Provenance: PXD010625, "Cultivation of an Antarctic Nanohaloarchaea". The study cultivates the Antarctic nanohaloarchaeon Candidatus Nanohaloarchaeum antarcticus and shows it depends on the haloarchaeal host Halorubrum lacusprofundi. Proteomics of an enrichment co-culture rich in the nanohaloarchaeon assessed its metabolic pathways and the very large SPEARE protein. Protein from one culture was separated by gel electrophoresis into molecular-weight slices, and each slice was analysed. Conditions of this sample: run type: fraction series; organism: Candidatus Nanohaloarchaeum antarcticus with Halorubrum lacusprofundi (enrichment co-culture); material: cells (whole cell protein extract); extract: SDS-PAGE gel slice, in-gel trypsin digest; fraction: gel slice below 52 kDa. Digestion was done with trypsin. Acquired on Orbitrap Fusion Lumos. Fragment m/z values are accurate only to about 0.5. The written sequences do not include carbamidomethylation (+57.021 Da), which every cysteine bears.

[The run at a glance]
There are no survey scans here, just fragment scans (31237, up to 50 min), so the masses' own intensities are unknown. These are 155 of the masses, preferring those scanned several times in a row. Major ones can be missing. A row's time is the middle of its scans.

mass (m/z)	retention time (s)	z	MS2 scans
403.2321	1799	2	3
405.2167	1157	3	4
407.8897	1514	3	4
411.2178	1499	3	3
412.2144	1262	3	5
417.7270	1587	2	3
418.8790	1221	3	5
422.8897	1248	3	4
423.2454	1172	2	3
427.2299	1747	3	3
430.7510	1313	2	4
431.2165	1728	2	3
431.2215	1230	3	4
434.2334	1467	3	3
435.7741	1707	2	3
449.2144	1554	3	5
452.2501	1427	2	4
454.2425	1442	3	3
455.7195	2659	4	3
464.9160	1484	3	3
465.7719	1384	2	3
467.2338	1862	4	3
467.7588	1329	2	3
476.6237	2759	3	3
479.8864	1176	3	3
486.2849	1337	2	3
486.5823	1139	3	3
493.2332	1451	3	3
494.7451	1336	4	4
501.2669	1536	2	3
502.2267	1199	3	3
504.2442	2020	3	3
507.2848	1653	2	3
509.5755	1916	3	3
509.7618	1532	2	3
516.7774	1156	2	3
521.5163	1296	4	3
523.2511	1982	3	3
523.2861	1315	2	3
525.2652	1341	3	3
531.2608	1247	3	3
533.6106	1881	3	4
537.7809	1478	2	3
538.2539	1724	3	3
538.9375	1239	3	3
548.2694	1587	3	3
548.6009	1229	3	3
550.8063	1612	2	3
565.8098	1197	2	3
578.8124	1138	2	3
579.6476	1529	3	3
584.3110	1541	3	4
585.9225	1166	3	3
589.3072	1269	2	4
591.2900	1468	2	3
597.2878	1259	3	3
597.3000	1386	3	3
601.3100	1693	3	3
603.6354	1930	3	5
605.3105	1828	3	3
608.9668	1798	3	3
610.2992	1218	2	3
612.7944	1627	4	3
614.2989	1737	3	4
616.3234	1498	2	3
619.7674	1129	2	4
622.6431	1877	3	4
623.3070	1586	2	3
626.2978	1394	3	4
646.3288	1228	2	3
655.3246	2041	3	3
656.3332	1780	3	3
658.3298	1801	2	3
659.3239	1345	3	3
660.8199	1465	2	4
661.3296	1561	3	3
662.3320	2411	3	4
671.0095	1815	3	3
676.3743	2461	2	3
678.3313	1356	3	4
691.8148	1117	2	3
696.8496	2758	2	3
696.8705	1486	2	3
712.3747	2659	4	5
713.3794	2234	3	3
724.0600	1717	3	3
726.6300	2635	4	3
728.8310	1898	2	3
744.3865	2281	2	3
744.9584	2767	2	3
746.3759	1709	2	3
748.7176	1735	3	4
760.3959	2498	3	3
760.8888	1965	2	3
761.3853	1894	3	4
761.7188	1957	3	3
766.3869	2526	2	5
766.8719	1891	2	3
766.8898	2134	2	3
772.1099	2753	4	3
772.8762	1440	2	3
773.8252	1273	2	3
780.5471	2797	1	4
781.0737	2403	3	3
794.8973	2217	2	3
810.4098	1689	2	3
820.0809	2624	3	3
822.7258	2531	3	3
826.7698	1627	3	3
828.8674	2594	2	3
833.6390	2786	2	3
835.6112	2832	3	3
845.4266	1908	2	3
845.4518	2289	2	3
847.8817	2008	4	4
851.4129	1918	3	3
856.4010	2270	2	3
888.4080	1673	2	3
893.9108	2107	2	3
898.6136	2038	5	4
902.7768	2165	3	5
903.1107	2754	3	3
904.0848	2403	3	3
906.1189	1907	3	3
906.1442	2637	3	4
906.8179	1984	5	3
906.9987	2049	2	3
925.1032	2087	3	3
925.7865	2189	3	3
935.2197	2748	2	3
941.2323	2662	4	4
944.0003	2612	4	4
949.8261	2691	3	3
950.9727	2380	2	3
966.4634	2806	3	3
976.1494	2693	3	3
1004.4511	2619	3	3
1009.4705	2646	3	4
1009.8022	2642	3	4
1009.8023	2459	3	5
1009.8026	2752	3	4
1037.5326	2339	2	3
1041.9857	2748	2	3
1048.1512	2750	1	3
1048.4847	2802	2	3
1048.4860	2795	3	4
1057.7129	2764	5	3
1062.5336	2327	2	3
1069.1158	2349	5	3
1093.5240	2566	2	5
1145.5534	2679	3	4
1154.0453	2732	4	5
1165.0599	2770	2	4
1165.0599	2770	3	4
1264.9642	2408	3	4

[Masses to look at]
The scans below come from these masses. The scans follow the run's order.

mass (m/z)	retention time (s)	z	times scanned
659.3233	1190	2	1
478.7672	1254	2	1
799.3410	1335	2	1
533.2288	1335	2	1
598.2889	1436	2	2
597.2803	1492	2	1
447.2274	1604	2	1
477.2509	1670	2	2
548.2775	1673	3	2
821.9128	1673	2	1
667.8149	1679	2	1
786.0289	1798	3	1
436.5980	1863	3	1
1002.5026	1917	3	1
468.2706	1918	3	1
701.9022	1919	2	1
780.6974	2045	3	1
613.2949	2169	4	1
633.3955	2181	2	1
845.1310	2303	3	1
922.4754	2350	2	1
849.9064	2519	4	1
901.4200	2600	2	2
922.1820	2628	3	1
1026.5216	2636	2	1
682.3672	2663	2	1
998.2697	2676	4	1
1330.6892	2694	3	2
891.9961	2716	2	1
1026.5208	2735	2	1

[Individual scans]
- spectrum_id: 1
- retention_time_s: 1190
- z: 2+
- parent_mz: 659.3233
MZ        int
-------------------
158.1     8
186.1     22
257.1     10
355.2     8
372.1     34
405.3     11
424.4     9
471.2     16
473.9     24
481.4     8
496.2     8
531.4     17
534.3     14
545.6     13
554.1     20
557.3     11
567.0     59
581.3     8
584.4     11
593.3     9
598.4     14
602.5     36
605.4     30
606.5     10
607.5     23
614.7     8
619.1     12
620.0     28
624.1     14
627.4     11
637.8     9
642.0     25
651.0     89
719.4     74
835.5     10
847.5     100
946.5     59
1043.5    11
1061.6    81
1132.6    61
Identified fragments:
405.3	y3
534.3	y4
605.4	y5
719.4	y6
847.5	y7
424.4	y7^2
946.5	y8
473.9	y8^2
1061.6	y9
531.4	y9^2
1132.6	y10
567.0	y10^2
602.5	y11^2
186.1	b2
257.1	b3
372.1	b4
471.2	b5
1043.5	y9-H2O
593.3	y11-H2O^2
355.2	b4-NH3
581.3	b6-H2O
606.5	y5 M+1
Ranking:
1) NAADVKNAETER [99%]

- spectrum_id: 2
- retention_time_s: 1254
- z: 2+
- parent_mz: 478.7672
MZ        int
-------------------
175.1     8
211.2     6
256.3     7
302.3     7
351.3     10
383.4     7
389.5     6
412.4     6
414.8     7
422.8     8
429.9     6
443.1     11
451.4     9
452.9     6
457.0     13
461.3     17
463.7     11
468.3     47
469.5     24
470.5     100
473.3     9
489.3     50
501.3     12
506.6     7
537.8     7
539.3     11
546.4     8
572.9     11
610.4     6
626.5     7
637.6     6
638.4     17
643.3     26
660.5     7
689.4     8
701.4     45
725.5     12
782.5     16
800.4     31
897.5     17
Identified fragments: nothing assigned
Ranking: none found

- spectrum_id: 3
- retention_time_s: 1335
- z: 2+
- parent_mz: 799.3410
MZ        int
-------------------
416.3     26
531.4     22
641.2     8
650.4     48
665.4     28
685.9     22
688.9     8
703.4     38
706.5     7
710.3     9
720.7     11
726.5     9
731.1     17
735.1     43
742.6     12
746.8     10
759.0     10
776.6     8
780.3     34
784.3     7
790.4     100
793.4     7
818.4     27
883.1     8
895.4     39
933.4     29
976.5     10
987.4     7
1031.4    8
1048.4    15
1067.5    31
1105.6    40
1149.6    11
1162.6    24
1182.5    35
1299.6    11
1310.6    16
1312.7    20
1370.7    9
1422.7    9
Identified fragments:
416.3	y3
531.4	y4
703.4	y6
818.4	y7
933.4	y8
1048.4	y9
1149.6	y10
1312.7	y11
735.1	y12^2
665.4	b5
780.3	b6
895.4	b7
1067.5	b9
1182.5	b10
1310.6	b11
1031.4	y9-NH3
790.4	p-H2O^2
Ranking:
1) ERYTDDDGDDQIR [99%]

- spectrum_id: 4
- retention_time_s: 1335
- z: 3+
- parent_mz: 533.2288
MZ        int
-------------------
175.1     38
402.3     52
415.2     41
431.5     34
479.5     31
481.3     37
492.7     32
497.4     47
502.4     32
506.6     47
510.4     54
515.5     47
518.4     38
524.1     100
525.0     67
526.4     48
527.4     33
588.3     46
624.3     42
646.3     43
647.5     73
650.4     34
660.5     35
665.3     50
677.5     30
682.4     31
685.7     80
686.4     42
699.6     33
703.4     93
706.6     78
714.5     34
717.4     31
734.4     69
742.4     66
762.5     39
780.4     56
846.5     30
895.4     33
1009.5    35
The same neutral mass as scan 3, in a different charge state and at about the same time. Shared peaks include that scan's b5, b6, b7 and y6.
Identified fragments:
175.1	y1
646.3	y5
703.4	y6
665.3	b5
780.4	b6
895.4	b7
Ranking:
1) ERYTDDDGDDQIR [99%]

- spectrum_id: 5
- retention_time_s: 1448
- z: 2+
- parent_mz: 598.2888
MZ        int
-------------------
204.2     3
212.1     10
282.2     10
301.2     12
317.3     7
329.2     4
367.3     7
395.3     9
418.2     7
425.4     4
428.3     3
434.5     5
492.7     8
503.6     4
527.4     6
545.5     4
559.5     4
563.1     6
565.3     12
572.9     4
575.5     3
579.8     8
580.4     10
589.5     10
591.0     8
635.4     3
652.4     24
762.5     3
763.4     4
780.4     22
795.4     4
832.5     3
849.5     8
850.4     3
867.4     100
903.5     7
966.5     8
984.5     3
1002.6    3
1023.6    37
Identified fragments:
418.2	y4
565.3	y5
652.4	y6
780.4	y7
867.4	y8
434.5	y8^2
966.5	y9
1023.6	y10
329.2	b4
635.4	y6-NH3
762.5	y7-H2O
763.4	y7-NH3
849.5	y8-H2O
212.1	b3-H2O
527.4	b6-NH3
301.2	a4
589.5	p-H2O^2
Ranking:
1) ATGVSQSFGGER [99%]

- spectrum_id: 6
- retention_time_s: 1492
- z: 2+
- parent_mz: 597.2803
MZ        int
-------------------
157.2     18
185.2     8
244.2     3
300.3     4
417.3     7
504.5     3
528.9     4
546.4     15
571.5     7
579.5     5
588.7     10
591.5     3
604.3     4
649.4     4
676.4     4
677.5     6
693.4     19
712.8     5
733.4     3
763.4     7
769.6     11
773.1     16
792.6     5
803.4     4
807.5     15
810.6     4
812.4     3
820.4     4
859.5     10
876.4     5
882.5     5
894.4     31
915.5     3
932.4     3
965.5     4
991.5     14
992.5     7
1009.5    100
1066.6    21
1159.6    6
Identified fragments:
417.3	y3
546.4	y4
693.4	y5
807.5	y6
894.4	y7
1009.5	y8
185.2	b2
300.3	b3
676.4	y5-NH3
876.4	y7-H2O
157.2	a2 or y1-H2O
991.5	y8-H2O or a9
Ranking:
1) AIDSNFEQNR [99%]

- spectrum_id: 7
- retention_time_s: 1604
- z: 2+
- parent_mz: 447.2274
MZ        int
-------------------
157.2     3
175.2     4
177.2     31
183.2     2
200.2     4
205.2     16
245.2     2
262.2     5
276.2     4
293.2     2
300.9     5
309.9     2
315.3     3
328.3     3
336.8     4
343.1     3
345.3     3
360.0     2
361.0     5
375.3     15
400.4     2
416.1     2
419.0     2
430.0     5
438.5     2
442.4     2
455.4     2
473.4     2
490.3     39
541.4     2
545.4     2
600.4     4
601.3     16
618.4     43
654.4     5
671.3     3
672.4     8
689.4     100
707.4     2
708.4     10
Identified fragments:
175.2	y1
262.2	y2
375.3	y3
490.3	y4
618.4	y5
309.9	y5^2
689.4	y6
345.3	y6^2
205.2	b2
276.2	b3
157.2	y1-H2O
473.4	y4-NH3
600.4	y5-H2O
601.3	y5-NH3
671.3	y6-H2O
672.4	y6-NH3
177.2	a2
Ranking:
1) GFAQDLSR [99%]

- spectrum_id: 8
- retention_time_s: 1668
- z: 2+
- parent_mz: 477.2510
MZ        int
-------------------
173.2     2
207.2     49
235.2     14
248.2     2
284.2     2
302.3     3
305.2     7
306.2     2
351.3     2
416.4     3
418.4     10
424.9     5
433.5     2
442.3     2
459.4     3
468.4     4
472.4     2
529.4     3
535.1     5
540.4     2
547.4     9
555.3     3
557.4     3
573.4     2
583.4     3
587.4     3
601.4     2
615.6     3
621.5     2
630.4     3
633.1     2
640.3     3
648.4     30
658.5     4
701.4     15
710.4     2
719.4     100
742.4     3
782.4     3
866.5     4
Identified fragments:
248.2	y2
305.2	y3
418.4	y4
547.4	y5
648.4	y6
719.4	y7
866.5	y8
235.2	b2
306.2	b3
529.4	y5-H2O
630.4	y6-H2O
701.4	y7-H2O
207.2	a2
Ranking:
1) SFATELGTK [99%]

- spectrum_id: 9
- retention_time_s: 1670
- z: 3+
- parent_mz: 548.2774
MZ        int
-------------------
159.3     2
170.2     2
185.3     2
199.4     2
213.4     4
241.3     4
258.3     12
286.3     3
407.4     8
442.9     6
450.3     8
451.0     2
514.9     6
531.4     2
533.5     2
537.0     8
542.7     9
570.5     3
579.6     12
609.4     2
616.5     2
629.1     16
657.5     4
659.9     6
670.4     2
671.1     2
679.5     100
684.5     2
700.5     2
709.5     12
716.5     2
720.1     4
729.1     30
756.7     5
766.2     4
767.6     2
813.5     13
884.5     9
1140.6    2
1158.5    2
Identified fragments:
579.6	y10^2
629.1	y11^2
679.5	y12^2
729.1	y13^2
286.3	b2
720.1	y13-H2O^2
258.3	a2
Ranking:
1) WVTVEEGPEGVERR [99%]

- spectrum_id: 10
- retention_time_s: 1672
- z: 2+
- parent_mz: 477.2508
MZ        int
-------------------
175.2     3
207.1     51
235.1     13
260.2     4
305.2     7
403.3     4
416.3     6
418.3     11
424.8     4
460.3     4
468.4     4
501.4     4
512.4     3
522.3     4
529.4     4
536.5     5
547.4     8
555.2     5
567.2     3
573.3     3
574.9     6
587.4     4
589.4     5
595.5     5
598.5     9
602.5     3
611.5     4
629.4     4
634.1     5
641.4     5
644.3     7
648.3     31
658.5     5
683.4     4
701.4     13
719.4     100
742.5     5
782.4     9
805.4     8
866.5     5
The same precursor as scan 8 and at about the same time. The peaks in common include scan 8's b2, y3, y4, y5, y6, y7 and y8.
Identified fragments:
305.2	y3
418.3	y4
547.4	y5
648.3	y6
719.4	y7
866.5	y8
235.1	b2
529.4	y5-H2O
701.4	y7-H2O
207.1	a2
Ranking:
1) SFATELGTK [99%]

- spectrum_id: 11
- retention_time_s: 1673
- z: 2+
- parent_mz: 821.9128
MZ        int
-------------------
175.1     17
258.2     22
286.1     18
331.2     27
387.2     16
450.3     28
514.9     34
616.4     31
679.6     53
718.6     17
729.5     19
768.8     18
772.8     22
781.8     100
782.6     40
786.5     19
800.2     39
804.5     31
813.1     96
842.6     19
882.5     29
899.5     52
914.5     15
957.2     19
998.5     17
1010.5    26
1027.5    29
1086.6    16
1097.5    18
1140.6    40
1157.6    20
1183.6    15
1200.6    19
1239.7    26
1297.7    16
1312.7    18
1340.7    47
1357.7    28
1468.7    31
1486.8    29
Identified fragments:
175.1	y1
331.2	y2
616.4	y5
842.6	y7
899.5	y8
450.3	y8^2
514.9	y9^2
1157.6	y10
1357.7	y12
679.6	y12^2
286.1	b2
387.2	b3
1027.5	b9
1183.6	b11
1312.7	b12
1468.7	b13
882.5	y8-NH3
1010.5	y9-H2O
1239.7	y11-NH3
1340.7	y12-NH3
258.2	a2
813.1	p-H2O^2
Ranking:
1) WVTVEEGPEGVERR [99%]

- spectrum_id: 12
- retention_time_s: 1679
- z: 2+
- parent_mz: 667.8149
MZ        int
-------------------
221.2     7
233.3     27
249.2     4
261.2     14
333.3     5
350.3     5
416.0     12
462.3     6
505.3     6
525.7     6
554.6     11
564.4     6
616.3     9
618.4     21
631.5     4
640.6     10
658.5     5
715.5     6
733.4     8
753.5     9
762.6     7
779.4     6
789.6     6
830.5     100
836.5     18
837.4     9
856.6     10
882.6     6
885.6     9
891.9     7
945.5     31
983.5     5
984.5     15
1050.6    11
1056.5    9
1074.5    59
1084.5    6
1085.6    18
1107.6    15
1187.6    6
Identified fragments:
333.3	y3
462.3	y4
618.4	y6
733.4	y7
830.5	y8
416.0	y8^2
945.5	y9
1074.5	y10
1187.6	y11
261.2	b2
505.3	b4
715.5	y7-H2O
1056.5	y10-H2O
984.5	b9-H2O
233.3	a2
Ranking:
1) FLEDPDGVEGTR [99%]

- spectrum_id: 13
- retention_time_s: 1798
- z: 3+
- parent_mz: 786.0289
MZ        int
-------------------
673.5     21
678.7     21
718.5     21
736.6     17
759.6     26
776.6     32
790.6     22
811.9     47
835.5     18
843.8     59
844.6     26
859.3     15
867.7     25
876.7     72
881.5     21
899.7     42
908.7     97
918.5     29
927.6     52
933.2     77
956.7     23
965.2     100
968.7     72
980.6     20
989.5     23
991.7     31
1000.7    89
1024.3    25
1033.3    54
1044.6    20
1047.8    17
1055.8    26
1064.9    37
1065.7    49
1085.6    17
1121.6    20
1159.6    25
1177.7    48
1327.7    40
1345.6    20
Identified fragments:
678.7	y11^2
736.6	y12^2
843.8	y14^2
908.7	y15^2
965.2	y16^2
1000.7	y17^2
1064.9	y18^2
Ranking:
1) AGVEALENTDESVTEM(+15.99)RDAFR [90%]

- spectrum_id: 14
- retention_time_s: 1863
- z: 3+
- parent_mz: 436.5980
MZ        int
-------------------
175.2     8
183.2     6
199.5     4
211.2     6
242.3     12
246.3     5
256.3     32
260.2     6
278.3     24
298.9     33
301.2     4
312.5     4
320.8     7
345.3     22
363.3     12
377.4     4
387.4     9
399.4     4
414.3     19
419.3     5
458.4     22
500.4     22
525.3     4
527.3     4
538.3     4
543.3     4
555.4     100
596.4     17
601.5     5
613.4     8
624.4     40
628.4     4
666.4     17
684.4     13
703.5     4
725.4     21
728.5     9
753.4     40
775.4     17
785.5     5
Identified fragments:
175.2	y1
246.3	y2
345.3	y3
458.4	y4
555.4	y5
278.3	y5^2
684.4	y6
399.4	y7^2
301.2	b3
414.3	b4
256.3	b5^2
624.4	b6
753.4	b7
377.4	b7^2
538.3	y5-NH3
666.4	y6-H2O
Ranking:
1) SGRLPIEPLVAR [99%]

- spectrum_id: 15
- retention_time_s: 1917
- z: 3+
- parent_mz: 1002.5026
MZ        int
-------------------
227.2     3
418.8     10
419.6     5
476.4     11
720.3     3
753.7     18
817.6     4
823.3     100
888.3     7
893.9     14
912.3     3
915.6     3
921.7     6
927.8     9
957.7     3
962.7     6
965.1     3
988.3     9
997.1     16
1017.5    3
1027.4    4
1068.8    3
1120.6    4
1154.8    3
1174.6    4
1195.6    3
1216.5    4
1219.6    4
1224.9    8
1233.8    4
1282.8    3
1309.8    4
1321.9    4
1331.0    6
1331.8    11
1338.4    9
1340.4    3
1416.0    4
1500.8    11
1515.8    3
Identified fragments:
418.8	y7^2
476.4	y8^2
753.7	y14^2
1233.8	y23^2
893.9	y25^3
965.1	y27^3
227.2	b2
1500.8	b14
1338.4	b25^2
1120.6	y10-NH3
1219.6	y11-NH3
Ranking:
1) LLTPDGPVSGRYEDGVIVADDGRYEVGR [90%]

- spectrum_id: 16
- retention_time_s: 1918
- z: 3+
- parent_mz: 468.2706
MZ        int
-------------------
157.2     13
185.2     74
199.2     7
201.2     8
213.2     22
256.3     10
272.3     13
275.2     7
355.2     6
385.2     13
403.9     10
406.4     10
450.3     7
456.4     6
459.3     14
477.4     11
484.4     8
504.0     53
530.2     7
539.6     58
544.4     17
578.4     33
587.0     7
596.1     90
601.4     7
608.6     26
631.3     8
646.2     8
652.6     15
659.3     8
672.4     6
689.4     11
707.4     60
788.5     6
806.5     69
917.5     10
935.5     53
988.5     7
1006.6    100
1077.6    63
Identified fragments:
275.2	y2
406.4	y3
477.4	y4
578.4	y5
707.4	y6
806.5	y7
403.9	y7^2
935.5	y8
1006.6	y9
504.0	y9^2
1077.6	y10
539.6	y10^2
596.1	y11^2
652.6	y12^2
213.2	b2
199.2	b4^2
689.4	y6-H2O
788.5	y7-H2O
917.5	y8-H2O
988.5	y9-H2O
530.2	y10-H2O^2
587.0	y11-H2O^2
450.3	b5-H2O
185.2	a2
459.3	y4-H2O or y8-H2O^2
Ranking:
1) VILAAEVETAMKK [99%]

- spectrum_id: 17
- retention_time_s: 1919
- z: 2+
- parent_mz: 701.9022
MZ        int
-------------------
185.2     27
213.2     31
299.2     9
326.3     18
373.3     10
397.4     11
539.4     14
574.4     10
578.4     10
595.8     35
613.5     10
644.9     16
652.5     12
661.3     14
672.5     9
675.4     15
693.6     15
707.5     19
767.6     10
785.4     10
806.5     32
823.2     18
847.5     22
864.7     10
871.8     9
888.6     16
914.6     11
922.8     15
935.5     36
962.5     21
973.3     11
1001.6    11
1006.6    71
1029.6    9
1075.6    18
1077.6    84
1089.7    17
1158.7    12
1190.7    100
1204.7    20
Same neutral mass as scan 16, at another charge and at about the same time. Recurring here: that scan's y6, y7, y8, y9, y10, y10^2, y11^2 and y12^2.
Identified fragments:
578.4	y5
707.5	y6
806.5	y7
935.5	y8
1006.6	y9
1077.6	y10
539.4	y10^2
1190.7	y11
595.8	y11^2
652.5	y12^2
213.2	b2
326.3	b3
397.4	b4
185.2	a2
Ranking:
1) VILAAEVETAMKK [99%]

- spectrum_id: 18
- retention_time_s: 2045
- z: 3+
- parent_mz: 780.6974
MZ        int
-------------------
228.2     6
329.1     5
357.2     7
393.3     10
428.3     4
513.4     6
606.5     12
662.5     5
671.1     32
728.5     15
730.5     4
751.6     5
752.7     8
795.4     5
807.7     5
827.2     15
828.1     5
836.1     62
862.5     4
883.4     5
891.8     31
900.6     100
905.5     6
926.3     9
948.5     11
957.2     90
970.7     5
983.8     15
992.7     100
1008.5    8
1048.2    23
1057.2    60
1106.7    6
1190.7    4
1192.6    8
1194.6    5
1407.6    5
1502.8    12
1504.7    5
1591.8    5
Relative to scan 13, the neutral mass is about 15.99 Da lighter. Shifted by that mass, divided by the ion's charge: scan 13's y11^2 to 671.1, y12^2 to 728.5, y14^2 to 836.1, y15^2 to 900.6, y16^2 to 957.2.
Identified fragments:
393.3	y3
795.4	y6
606.5	y10^2
671.1	y11^2
728.5	y12^2
836.1	y14^2
900.6	y15^2
957.2	y16^2
992.7	y17^2
1057.2	y18^2
228.2	b3
357.2	b4
428.3	b5
1008.5	y8-NH3
1194.6	y10-NH3
983.8	y17-H2O^2
1048.2	y18-H2O^2
827.2	y14-H2O^2 or y14-NH3^2
Ranking:
1) AGVEALENTDESVTEMRDAFR [99%]

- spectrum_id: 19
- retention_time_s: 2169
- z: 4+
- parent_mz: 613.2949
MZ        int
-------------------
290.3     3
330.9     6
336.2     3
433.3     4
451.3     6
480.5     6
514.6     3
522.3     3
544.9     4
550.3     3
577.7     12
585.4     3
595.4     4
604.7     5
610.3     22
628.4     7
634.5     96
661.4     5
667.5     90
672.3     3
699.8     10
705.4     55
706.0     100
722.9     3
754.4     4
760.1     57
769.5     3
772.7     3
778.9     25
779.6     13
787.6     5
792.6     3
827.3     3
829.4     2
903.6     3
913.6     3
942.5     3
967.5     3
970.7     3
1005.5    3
Identified fragments: nothing assigned
Ranking: unknown

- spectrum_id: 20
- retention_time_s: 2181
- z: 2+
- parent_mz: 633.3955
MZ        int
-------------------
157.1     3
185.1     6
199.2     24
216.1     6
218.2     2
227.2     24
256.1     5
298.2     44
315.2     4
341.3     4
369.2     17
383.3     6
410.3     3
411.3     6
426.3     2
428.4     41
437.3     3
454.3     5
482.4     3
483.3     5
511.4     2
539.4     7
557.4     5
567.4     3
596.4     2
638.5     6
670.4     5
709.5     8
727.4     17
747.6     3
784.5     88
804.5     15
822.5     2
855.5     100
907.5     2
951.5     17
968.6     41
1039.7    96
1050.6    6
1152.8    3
Identified fragments:
218.2	y2
428.4	y4
557.4	y5
670.4	y6
727.4	y7
784.5	y8
855.5	y9
968.6	y10
1039.7	y11
1152.8	y12
227.2	b2
298.2	b3
482.4	b5
596.4	b7
410.3	y4-H2O
951.5	y10-NH3
199.2	a2
383.3	a4
454.3	a5
Ranking:
1) LIALAGGLEPLAK [99%]

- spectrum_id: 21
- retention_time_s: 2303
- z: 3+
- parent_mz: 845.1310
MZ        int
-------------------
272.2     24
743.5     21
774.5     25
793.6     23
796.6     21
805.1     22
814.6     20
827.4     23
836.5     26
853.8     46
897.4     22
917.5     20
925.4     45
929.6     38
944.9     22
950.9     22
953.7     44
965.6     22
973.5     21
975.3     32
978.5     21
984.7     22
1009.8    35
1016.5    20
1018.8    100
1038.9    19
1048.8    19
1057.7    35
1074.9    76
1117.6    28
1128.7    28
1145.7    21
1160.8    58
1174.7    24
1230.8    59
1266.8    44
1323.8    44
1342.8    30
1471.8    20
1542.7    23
Identified fragments:
743.5	y7
929.6	y9
1057.7	y10
1128.7	y11
1342.8	y13
1471.8	y14
805.1	y15^2
853.8	y16^2
975.3	y19^2
1018.8	y20^2
272.2	b3
1009.8	y20-H2O^2
925.4	y18^2 or b10
Ranking:
1) TLGLLSVGSPHELTAQGELAATVLR [90%]

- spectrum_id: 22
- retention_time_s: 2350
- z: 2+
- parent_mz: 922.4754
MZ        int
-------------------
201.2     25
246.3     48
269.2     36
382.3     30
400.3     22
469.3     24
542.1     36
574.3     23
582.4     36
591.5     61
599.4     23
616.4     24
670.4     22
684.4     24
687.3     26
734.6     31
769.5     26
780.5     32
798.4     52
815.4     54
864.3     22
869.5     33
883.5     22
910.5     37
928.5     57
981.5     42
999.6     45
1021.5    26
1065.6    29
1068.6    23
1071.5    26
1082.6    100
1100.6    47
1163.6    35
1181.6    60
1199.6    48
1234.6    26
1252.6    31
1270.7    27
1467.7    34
Identified fragments:
246.3	y2
574.3	y5
201.2	b2
687.3	b7
815.4	b8
928.5	b9
999.6	b10
1100.6	b11
1199.6	b12
1270.7	b13
670.4	b7-NH3
798.4	b8-NH3
910.5	b9-H2O
981.5	b10-H2O
1082.6	b11-H2O
1181.6	b12-H2O
1467.7	b15-H2O
Ranking:
1) LSEADNGQLATVAQSILN [98%]

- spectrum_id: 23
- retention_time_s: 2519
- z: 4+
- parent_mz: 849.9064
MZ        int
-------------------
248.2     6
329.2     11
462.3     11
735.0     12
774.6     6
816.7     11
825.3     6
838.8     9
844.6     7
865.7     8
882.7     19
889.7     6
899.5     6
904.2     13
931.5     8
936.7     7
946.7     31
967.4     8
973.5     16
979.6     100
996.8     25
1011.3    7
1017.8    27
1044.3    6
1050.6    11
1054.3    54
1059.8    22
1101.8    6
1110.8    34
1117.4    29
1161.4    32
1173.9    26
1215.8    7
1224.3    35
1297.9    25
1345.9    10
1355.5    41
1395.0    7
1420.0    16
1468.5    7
Identified fragments:
825.3	y15^2
889.7	y16^2
1059.8	y19^2
1117.4	y20^2
1173.9	y21^2
1224.3	y22^2
1297.9	y23^2
865.7	y23^3
1355.5	y24^2
904.2	y24^3
1420.0	y25^2
1468.5	y26^2
979.6	y26^3
1017.8	y27^3
248.2	b2
462.3	b4
329.2	b3-H2O
816.7	y22^3 or y15-NH3^2
1050.6	y19-H2O^2 or y28^3
Ranking:
1) CSVDPEDFTLDNLLERLENTGSTMRGEAVK [90%]

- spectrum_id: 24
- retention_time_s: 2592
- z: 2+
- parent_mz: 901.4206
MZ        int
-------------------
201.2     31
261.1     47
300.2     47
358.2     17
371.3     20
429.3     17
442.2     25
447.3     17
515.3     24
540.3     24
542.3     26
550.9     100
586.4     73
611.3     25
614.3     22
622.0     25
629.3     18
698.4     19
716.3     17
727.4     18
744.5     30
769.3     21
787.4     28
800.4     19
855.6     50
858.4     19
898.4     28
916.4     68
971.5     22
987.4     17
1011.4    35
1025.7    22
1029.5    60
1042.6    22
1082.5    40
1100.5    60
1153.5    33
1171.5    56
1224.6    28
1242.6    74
Identified fragments:
261.1	y2
447.3	y4
201.2	b2
629.3	b6
744.5	b7
916.4	b9
1029.5	b10
1100.5	b11
1171.5	b12
1242.6	b13
358.2	y3-H2O
429.3	y4-H2O
542.3	y5-H2O
614.3	y6-NH3
540.3	b5-H2O
611.3	b6-H2O
898.4	b9-H2O
1011.4	b10-H2O
1082.5	b11-H2O
1153.5	b12-H2O
1224.6	b13-H2O
716.3	a7
Ranking:
1) EALEDADGDLAAAIADLE [99%]

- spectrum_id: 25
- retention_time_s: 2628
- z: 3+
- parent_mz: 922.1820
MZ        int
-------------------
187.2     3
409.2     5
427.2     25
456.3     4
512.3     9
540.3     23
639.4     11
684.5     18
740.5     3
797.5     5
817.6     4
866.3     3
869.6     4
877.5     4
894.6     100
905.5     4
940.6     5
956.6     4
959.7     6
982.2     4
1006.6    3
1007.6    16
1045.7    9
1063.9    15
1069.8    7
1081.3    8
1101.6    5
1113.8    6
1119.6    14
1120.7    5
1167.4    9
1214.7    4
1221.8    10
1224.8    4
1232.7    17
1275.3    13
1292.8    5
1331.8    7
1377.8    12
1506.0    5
Identified fragments:
456.3	y4
684.5	y6
797.5	y7
894.6	y8
1007.6	y9
1221.8	y11
1377.8	y13
1506.0	y14
817.6	y15^2
982.2	y18^2
1063.9	y19^2
427.2	b4
540.3	b5
639.4	b6
877.5	y8-NH3
409.2	b4-H2O
512.3	a5
Ranking:
1) (-17.03)-QVTDLVYEAEKKGVTIIPLPMPLAR [99%]

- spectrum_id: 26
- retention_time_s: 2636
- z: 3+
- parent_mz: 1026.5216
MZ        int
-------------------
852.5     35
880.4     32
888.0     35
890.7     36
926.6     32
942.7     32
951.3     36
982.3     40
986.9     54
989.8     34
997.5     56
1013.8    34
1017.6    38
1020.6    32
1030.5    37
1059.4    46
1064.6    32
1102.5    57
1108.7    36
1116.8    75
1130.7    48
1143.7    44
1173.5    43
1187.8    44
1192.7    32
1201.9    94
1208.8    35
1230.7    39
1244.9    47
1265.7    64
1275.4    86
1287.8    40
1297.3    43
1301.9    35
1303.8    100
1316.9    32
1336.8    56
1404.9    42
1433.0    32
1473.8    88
Identified fragments:
1102.5	y11
1265.7	y12
1336.8	y13
1473.8	y14
888.0	y17^2
1059.4	y21^2
1116.8	y22^2
1173.5	y23^2
1201.9	y24^2
1275.4	y25^2
1433.0	y28^2
1020.6	p-H2O^3
Ranking:
1) VLDAEFGIDAGTLTTVHAYTGSQSLIDGPK selected as M+1 [90%]

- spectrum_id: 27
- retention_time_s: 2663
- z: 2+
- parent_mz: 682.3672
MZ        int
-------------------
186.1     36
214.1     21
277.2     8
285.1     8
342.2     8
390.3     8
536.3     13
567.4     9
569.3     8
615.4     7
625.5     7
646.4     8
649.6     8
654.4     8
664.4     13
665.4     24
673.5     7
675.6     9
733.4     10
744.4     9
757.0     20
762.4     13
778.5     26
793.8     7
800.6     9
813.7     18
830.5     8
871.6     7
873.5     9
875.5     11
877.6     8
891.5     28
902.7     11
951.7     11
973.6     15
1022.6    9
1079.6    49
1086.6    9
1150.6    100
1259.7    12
Identified fragments:
536.3	y4
665.4	y5
778.5	y6
891.5	y7
1022.6	y8
1079.6	y9
1150.6	y10
625.5	y11^2
214.1	b2
285.1	b3
342.2	b4
873.5	y7-H2O
569.3	b6-NH3
186.1	a2
673.5	p-H2O^2
Ranking:
1) NVAGMIIEFIEK [99%]

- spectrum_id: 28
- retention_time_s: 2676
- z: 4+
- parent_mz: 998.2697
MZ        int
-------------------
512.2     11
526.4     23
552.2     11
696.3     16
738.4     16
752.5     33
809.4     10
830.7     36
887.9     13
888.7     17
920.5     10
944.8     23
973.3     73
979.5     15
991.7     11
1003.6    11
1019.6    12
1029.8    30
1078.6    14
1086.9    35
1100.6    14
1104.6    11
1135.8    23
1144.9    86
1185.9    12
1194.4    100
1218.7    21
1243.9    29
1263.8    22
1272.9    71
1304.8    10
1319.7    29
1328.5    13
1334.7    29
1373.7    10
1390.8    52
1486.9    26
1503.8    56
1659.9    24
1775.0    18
Identified fragments:
1003.6	y9
1104.6	y10
1218.7	y11
1319.7	y12
1390.8	y13
1503.8	y14
1659.9	y16
830.7	y16^2
1775.0	y17
944.8	y18^2
973.3	y19^2
1029.8	y20^2
1086.9	y21^2
1144.9	y22^2
1194.4	y23^2
1243.9	y24^2
1328.5	y26^2
526.4	b5
920.5	b9
1019.6	b10
1334.7	b13
1373.7	y13-NH3
1135.8	y22-H2O^2
752.5	b7 or y14^2
991.7	a10 or y29^3
1185.9	b24-H2O^2 or y23-NH3^2
Ranking:
1) LSPDLPEPAVEDALGVVDDLGLDGVIATNTTTSRPNSLK [99%]

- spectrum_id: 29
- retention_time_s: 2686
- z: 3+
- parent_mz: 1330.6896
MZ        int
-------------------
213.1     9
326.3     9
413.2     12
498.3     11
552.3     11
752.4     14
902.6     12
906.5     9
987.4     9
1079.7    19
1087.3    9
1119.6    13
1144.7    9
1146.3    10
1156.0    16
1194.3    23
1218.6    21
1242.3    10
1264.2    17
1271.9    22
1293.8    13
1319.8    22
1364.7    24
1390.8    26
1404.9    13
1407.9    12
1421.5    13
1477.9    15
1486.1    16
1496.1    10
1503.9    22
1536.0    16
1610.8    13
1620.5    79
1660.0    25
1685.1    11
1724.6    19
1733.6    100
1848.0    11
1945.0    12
The same neutral mass as scan 28, in a different charge state and at about the same time. The peaks in common include that scan's y11, y12, y13, y14, y16, y21^2, y22^2 and y23^2.
Identified fragments:
902.6	y8
1218.6	y11
1319.8	y12
1390.8	y13
1503.9	y14
1660.0	y16
1945.0	y19
1087.3	y21^2
1144.7	y22^2
1194.3	y23^2
1156.0	y34^3
413.2	b4
752.4	b7
1610.8	y32-H2O^2
498.3	a5
1536.0	y30^2 or b31-H2O^2
Ranking:
1) LSPDLPEPAVEDALGVVDDLGLDGVIATNTTTSRPNSLK [90%]

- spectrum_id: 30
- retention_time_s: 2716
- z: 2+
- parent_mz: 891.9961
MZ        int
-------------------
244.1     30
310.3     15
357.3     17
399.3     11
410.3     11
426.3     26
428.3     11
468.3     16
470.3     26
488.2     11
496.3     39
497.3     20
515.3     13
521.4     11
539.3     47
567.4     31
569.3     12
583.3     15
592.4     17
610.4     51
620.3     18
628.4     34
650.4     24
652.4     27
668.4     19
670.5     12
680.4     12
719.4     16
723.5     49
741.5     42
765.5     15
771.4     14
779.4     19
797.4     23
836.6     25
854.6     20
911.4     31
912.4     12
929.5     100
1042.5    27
Identified fragments:
620.3	y6
719.4	y7
929.5	y9
1042.5	y10
244.1	b3
357.3	b4
428.3	b5
515.3	b6
628.4	b7
741.5	b8
854.6	b9
410.3	b5-H2O
610.4	b7-H2O
723.5	b8-H2O
836.6	b9-H2O
Ranking:
1) TAALASLLLPLVGEATEN [99%]

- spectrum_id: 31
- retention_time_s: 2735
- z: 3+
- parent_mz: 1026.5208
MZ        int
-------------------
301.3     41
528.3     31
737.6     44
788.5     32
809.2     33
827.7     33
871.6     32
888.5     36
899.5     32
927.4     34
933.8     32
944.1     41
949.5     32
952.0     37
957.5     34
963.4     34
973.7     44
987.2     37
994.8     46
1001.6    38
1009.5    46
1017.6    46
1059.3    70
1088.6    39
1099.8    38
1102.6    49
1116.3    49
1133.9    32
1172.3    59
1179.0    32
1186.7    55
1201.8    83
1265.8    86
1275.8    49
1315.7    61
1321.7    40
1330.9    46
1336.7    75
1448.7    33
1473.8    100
Identified fragments:
301.3	y3
1001.6	y10
1102.6	y11
1265.8	y12
1336.7	y13
1473.8	y14
737.6	y14^2
1059.3	y21^2
1201.8	y24^2
528.3	b5
1088.6	b11
Ranking:
1) VLDAEFGIDAGTLTTVHAYTGSQSLIDGPK selected as M+1 [90%]

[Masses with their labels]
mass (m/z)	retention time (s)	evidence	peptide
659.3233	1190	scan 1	NAADVKNAETER
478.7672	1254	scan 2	unknown
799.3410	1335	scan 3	ERYTDDDGDDQIR
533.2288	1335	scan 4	ERYTDDDGDDQIR
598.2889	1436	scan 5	ATGVSQSFGGER
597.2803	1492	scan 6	AIDSNFEQNR
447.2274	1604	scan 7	GFAQDLSR
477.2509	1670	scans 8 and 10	SFATELGTK
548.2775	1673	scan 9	WVTVEEGPEGVERR
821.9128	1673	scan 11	WVTVEEGPEGVERR
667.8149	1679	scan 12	FLEDPDGVEGTR
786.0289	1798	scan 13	AGVEALENTDESVTEM(+15.99)RDAFR
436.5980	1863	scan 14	SGRLPIEPLVAR
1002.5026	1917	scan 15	LLTPDGPVSGRYEDGVIVADDGRYEVGR
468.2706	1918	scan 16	VILAAEVETAMKK
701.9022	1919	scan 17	VILAAEVETAMKK
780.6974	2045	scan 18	AGVEALENTDESVTEMRDAFR
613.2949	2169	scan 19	unknown
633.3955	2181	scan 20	LIALAGGLEPLAK
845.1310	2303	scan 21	TLGLLSVGSPHELTAQGELAATVLR
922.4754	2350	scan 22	LSEADNGQLATVAQSILN
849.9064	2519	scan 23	CSVDPEDFTLDNLLERLENTGSTMRGEAVK
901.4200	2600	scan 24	EALEDADGDLAAAIADLE
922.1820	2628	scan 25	(-17.03)-QVTDLVYEAEKKGVTIIPLPMPLAR
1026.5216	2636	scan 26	VLDAEFGIDAGTLTTVHAYTGSQSLIDGPK selected as M+1
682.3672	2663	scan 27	NVAGMIIEFIEK
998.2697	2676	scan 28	LSPDLPEPAVEDALGVVDDLGLDGVIATNTTTSRPNSLK
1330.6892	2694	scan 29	LSPDLPEPAVEDALGVVDDLGLDGVIATNTTTSRPNSLK
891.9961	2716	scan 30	TAALASLLLPLVGEATEN
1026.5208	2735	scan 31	VLDAEFGIDAGTLTTVHAYTGSQSLIDGPK selected as M+1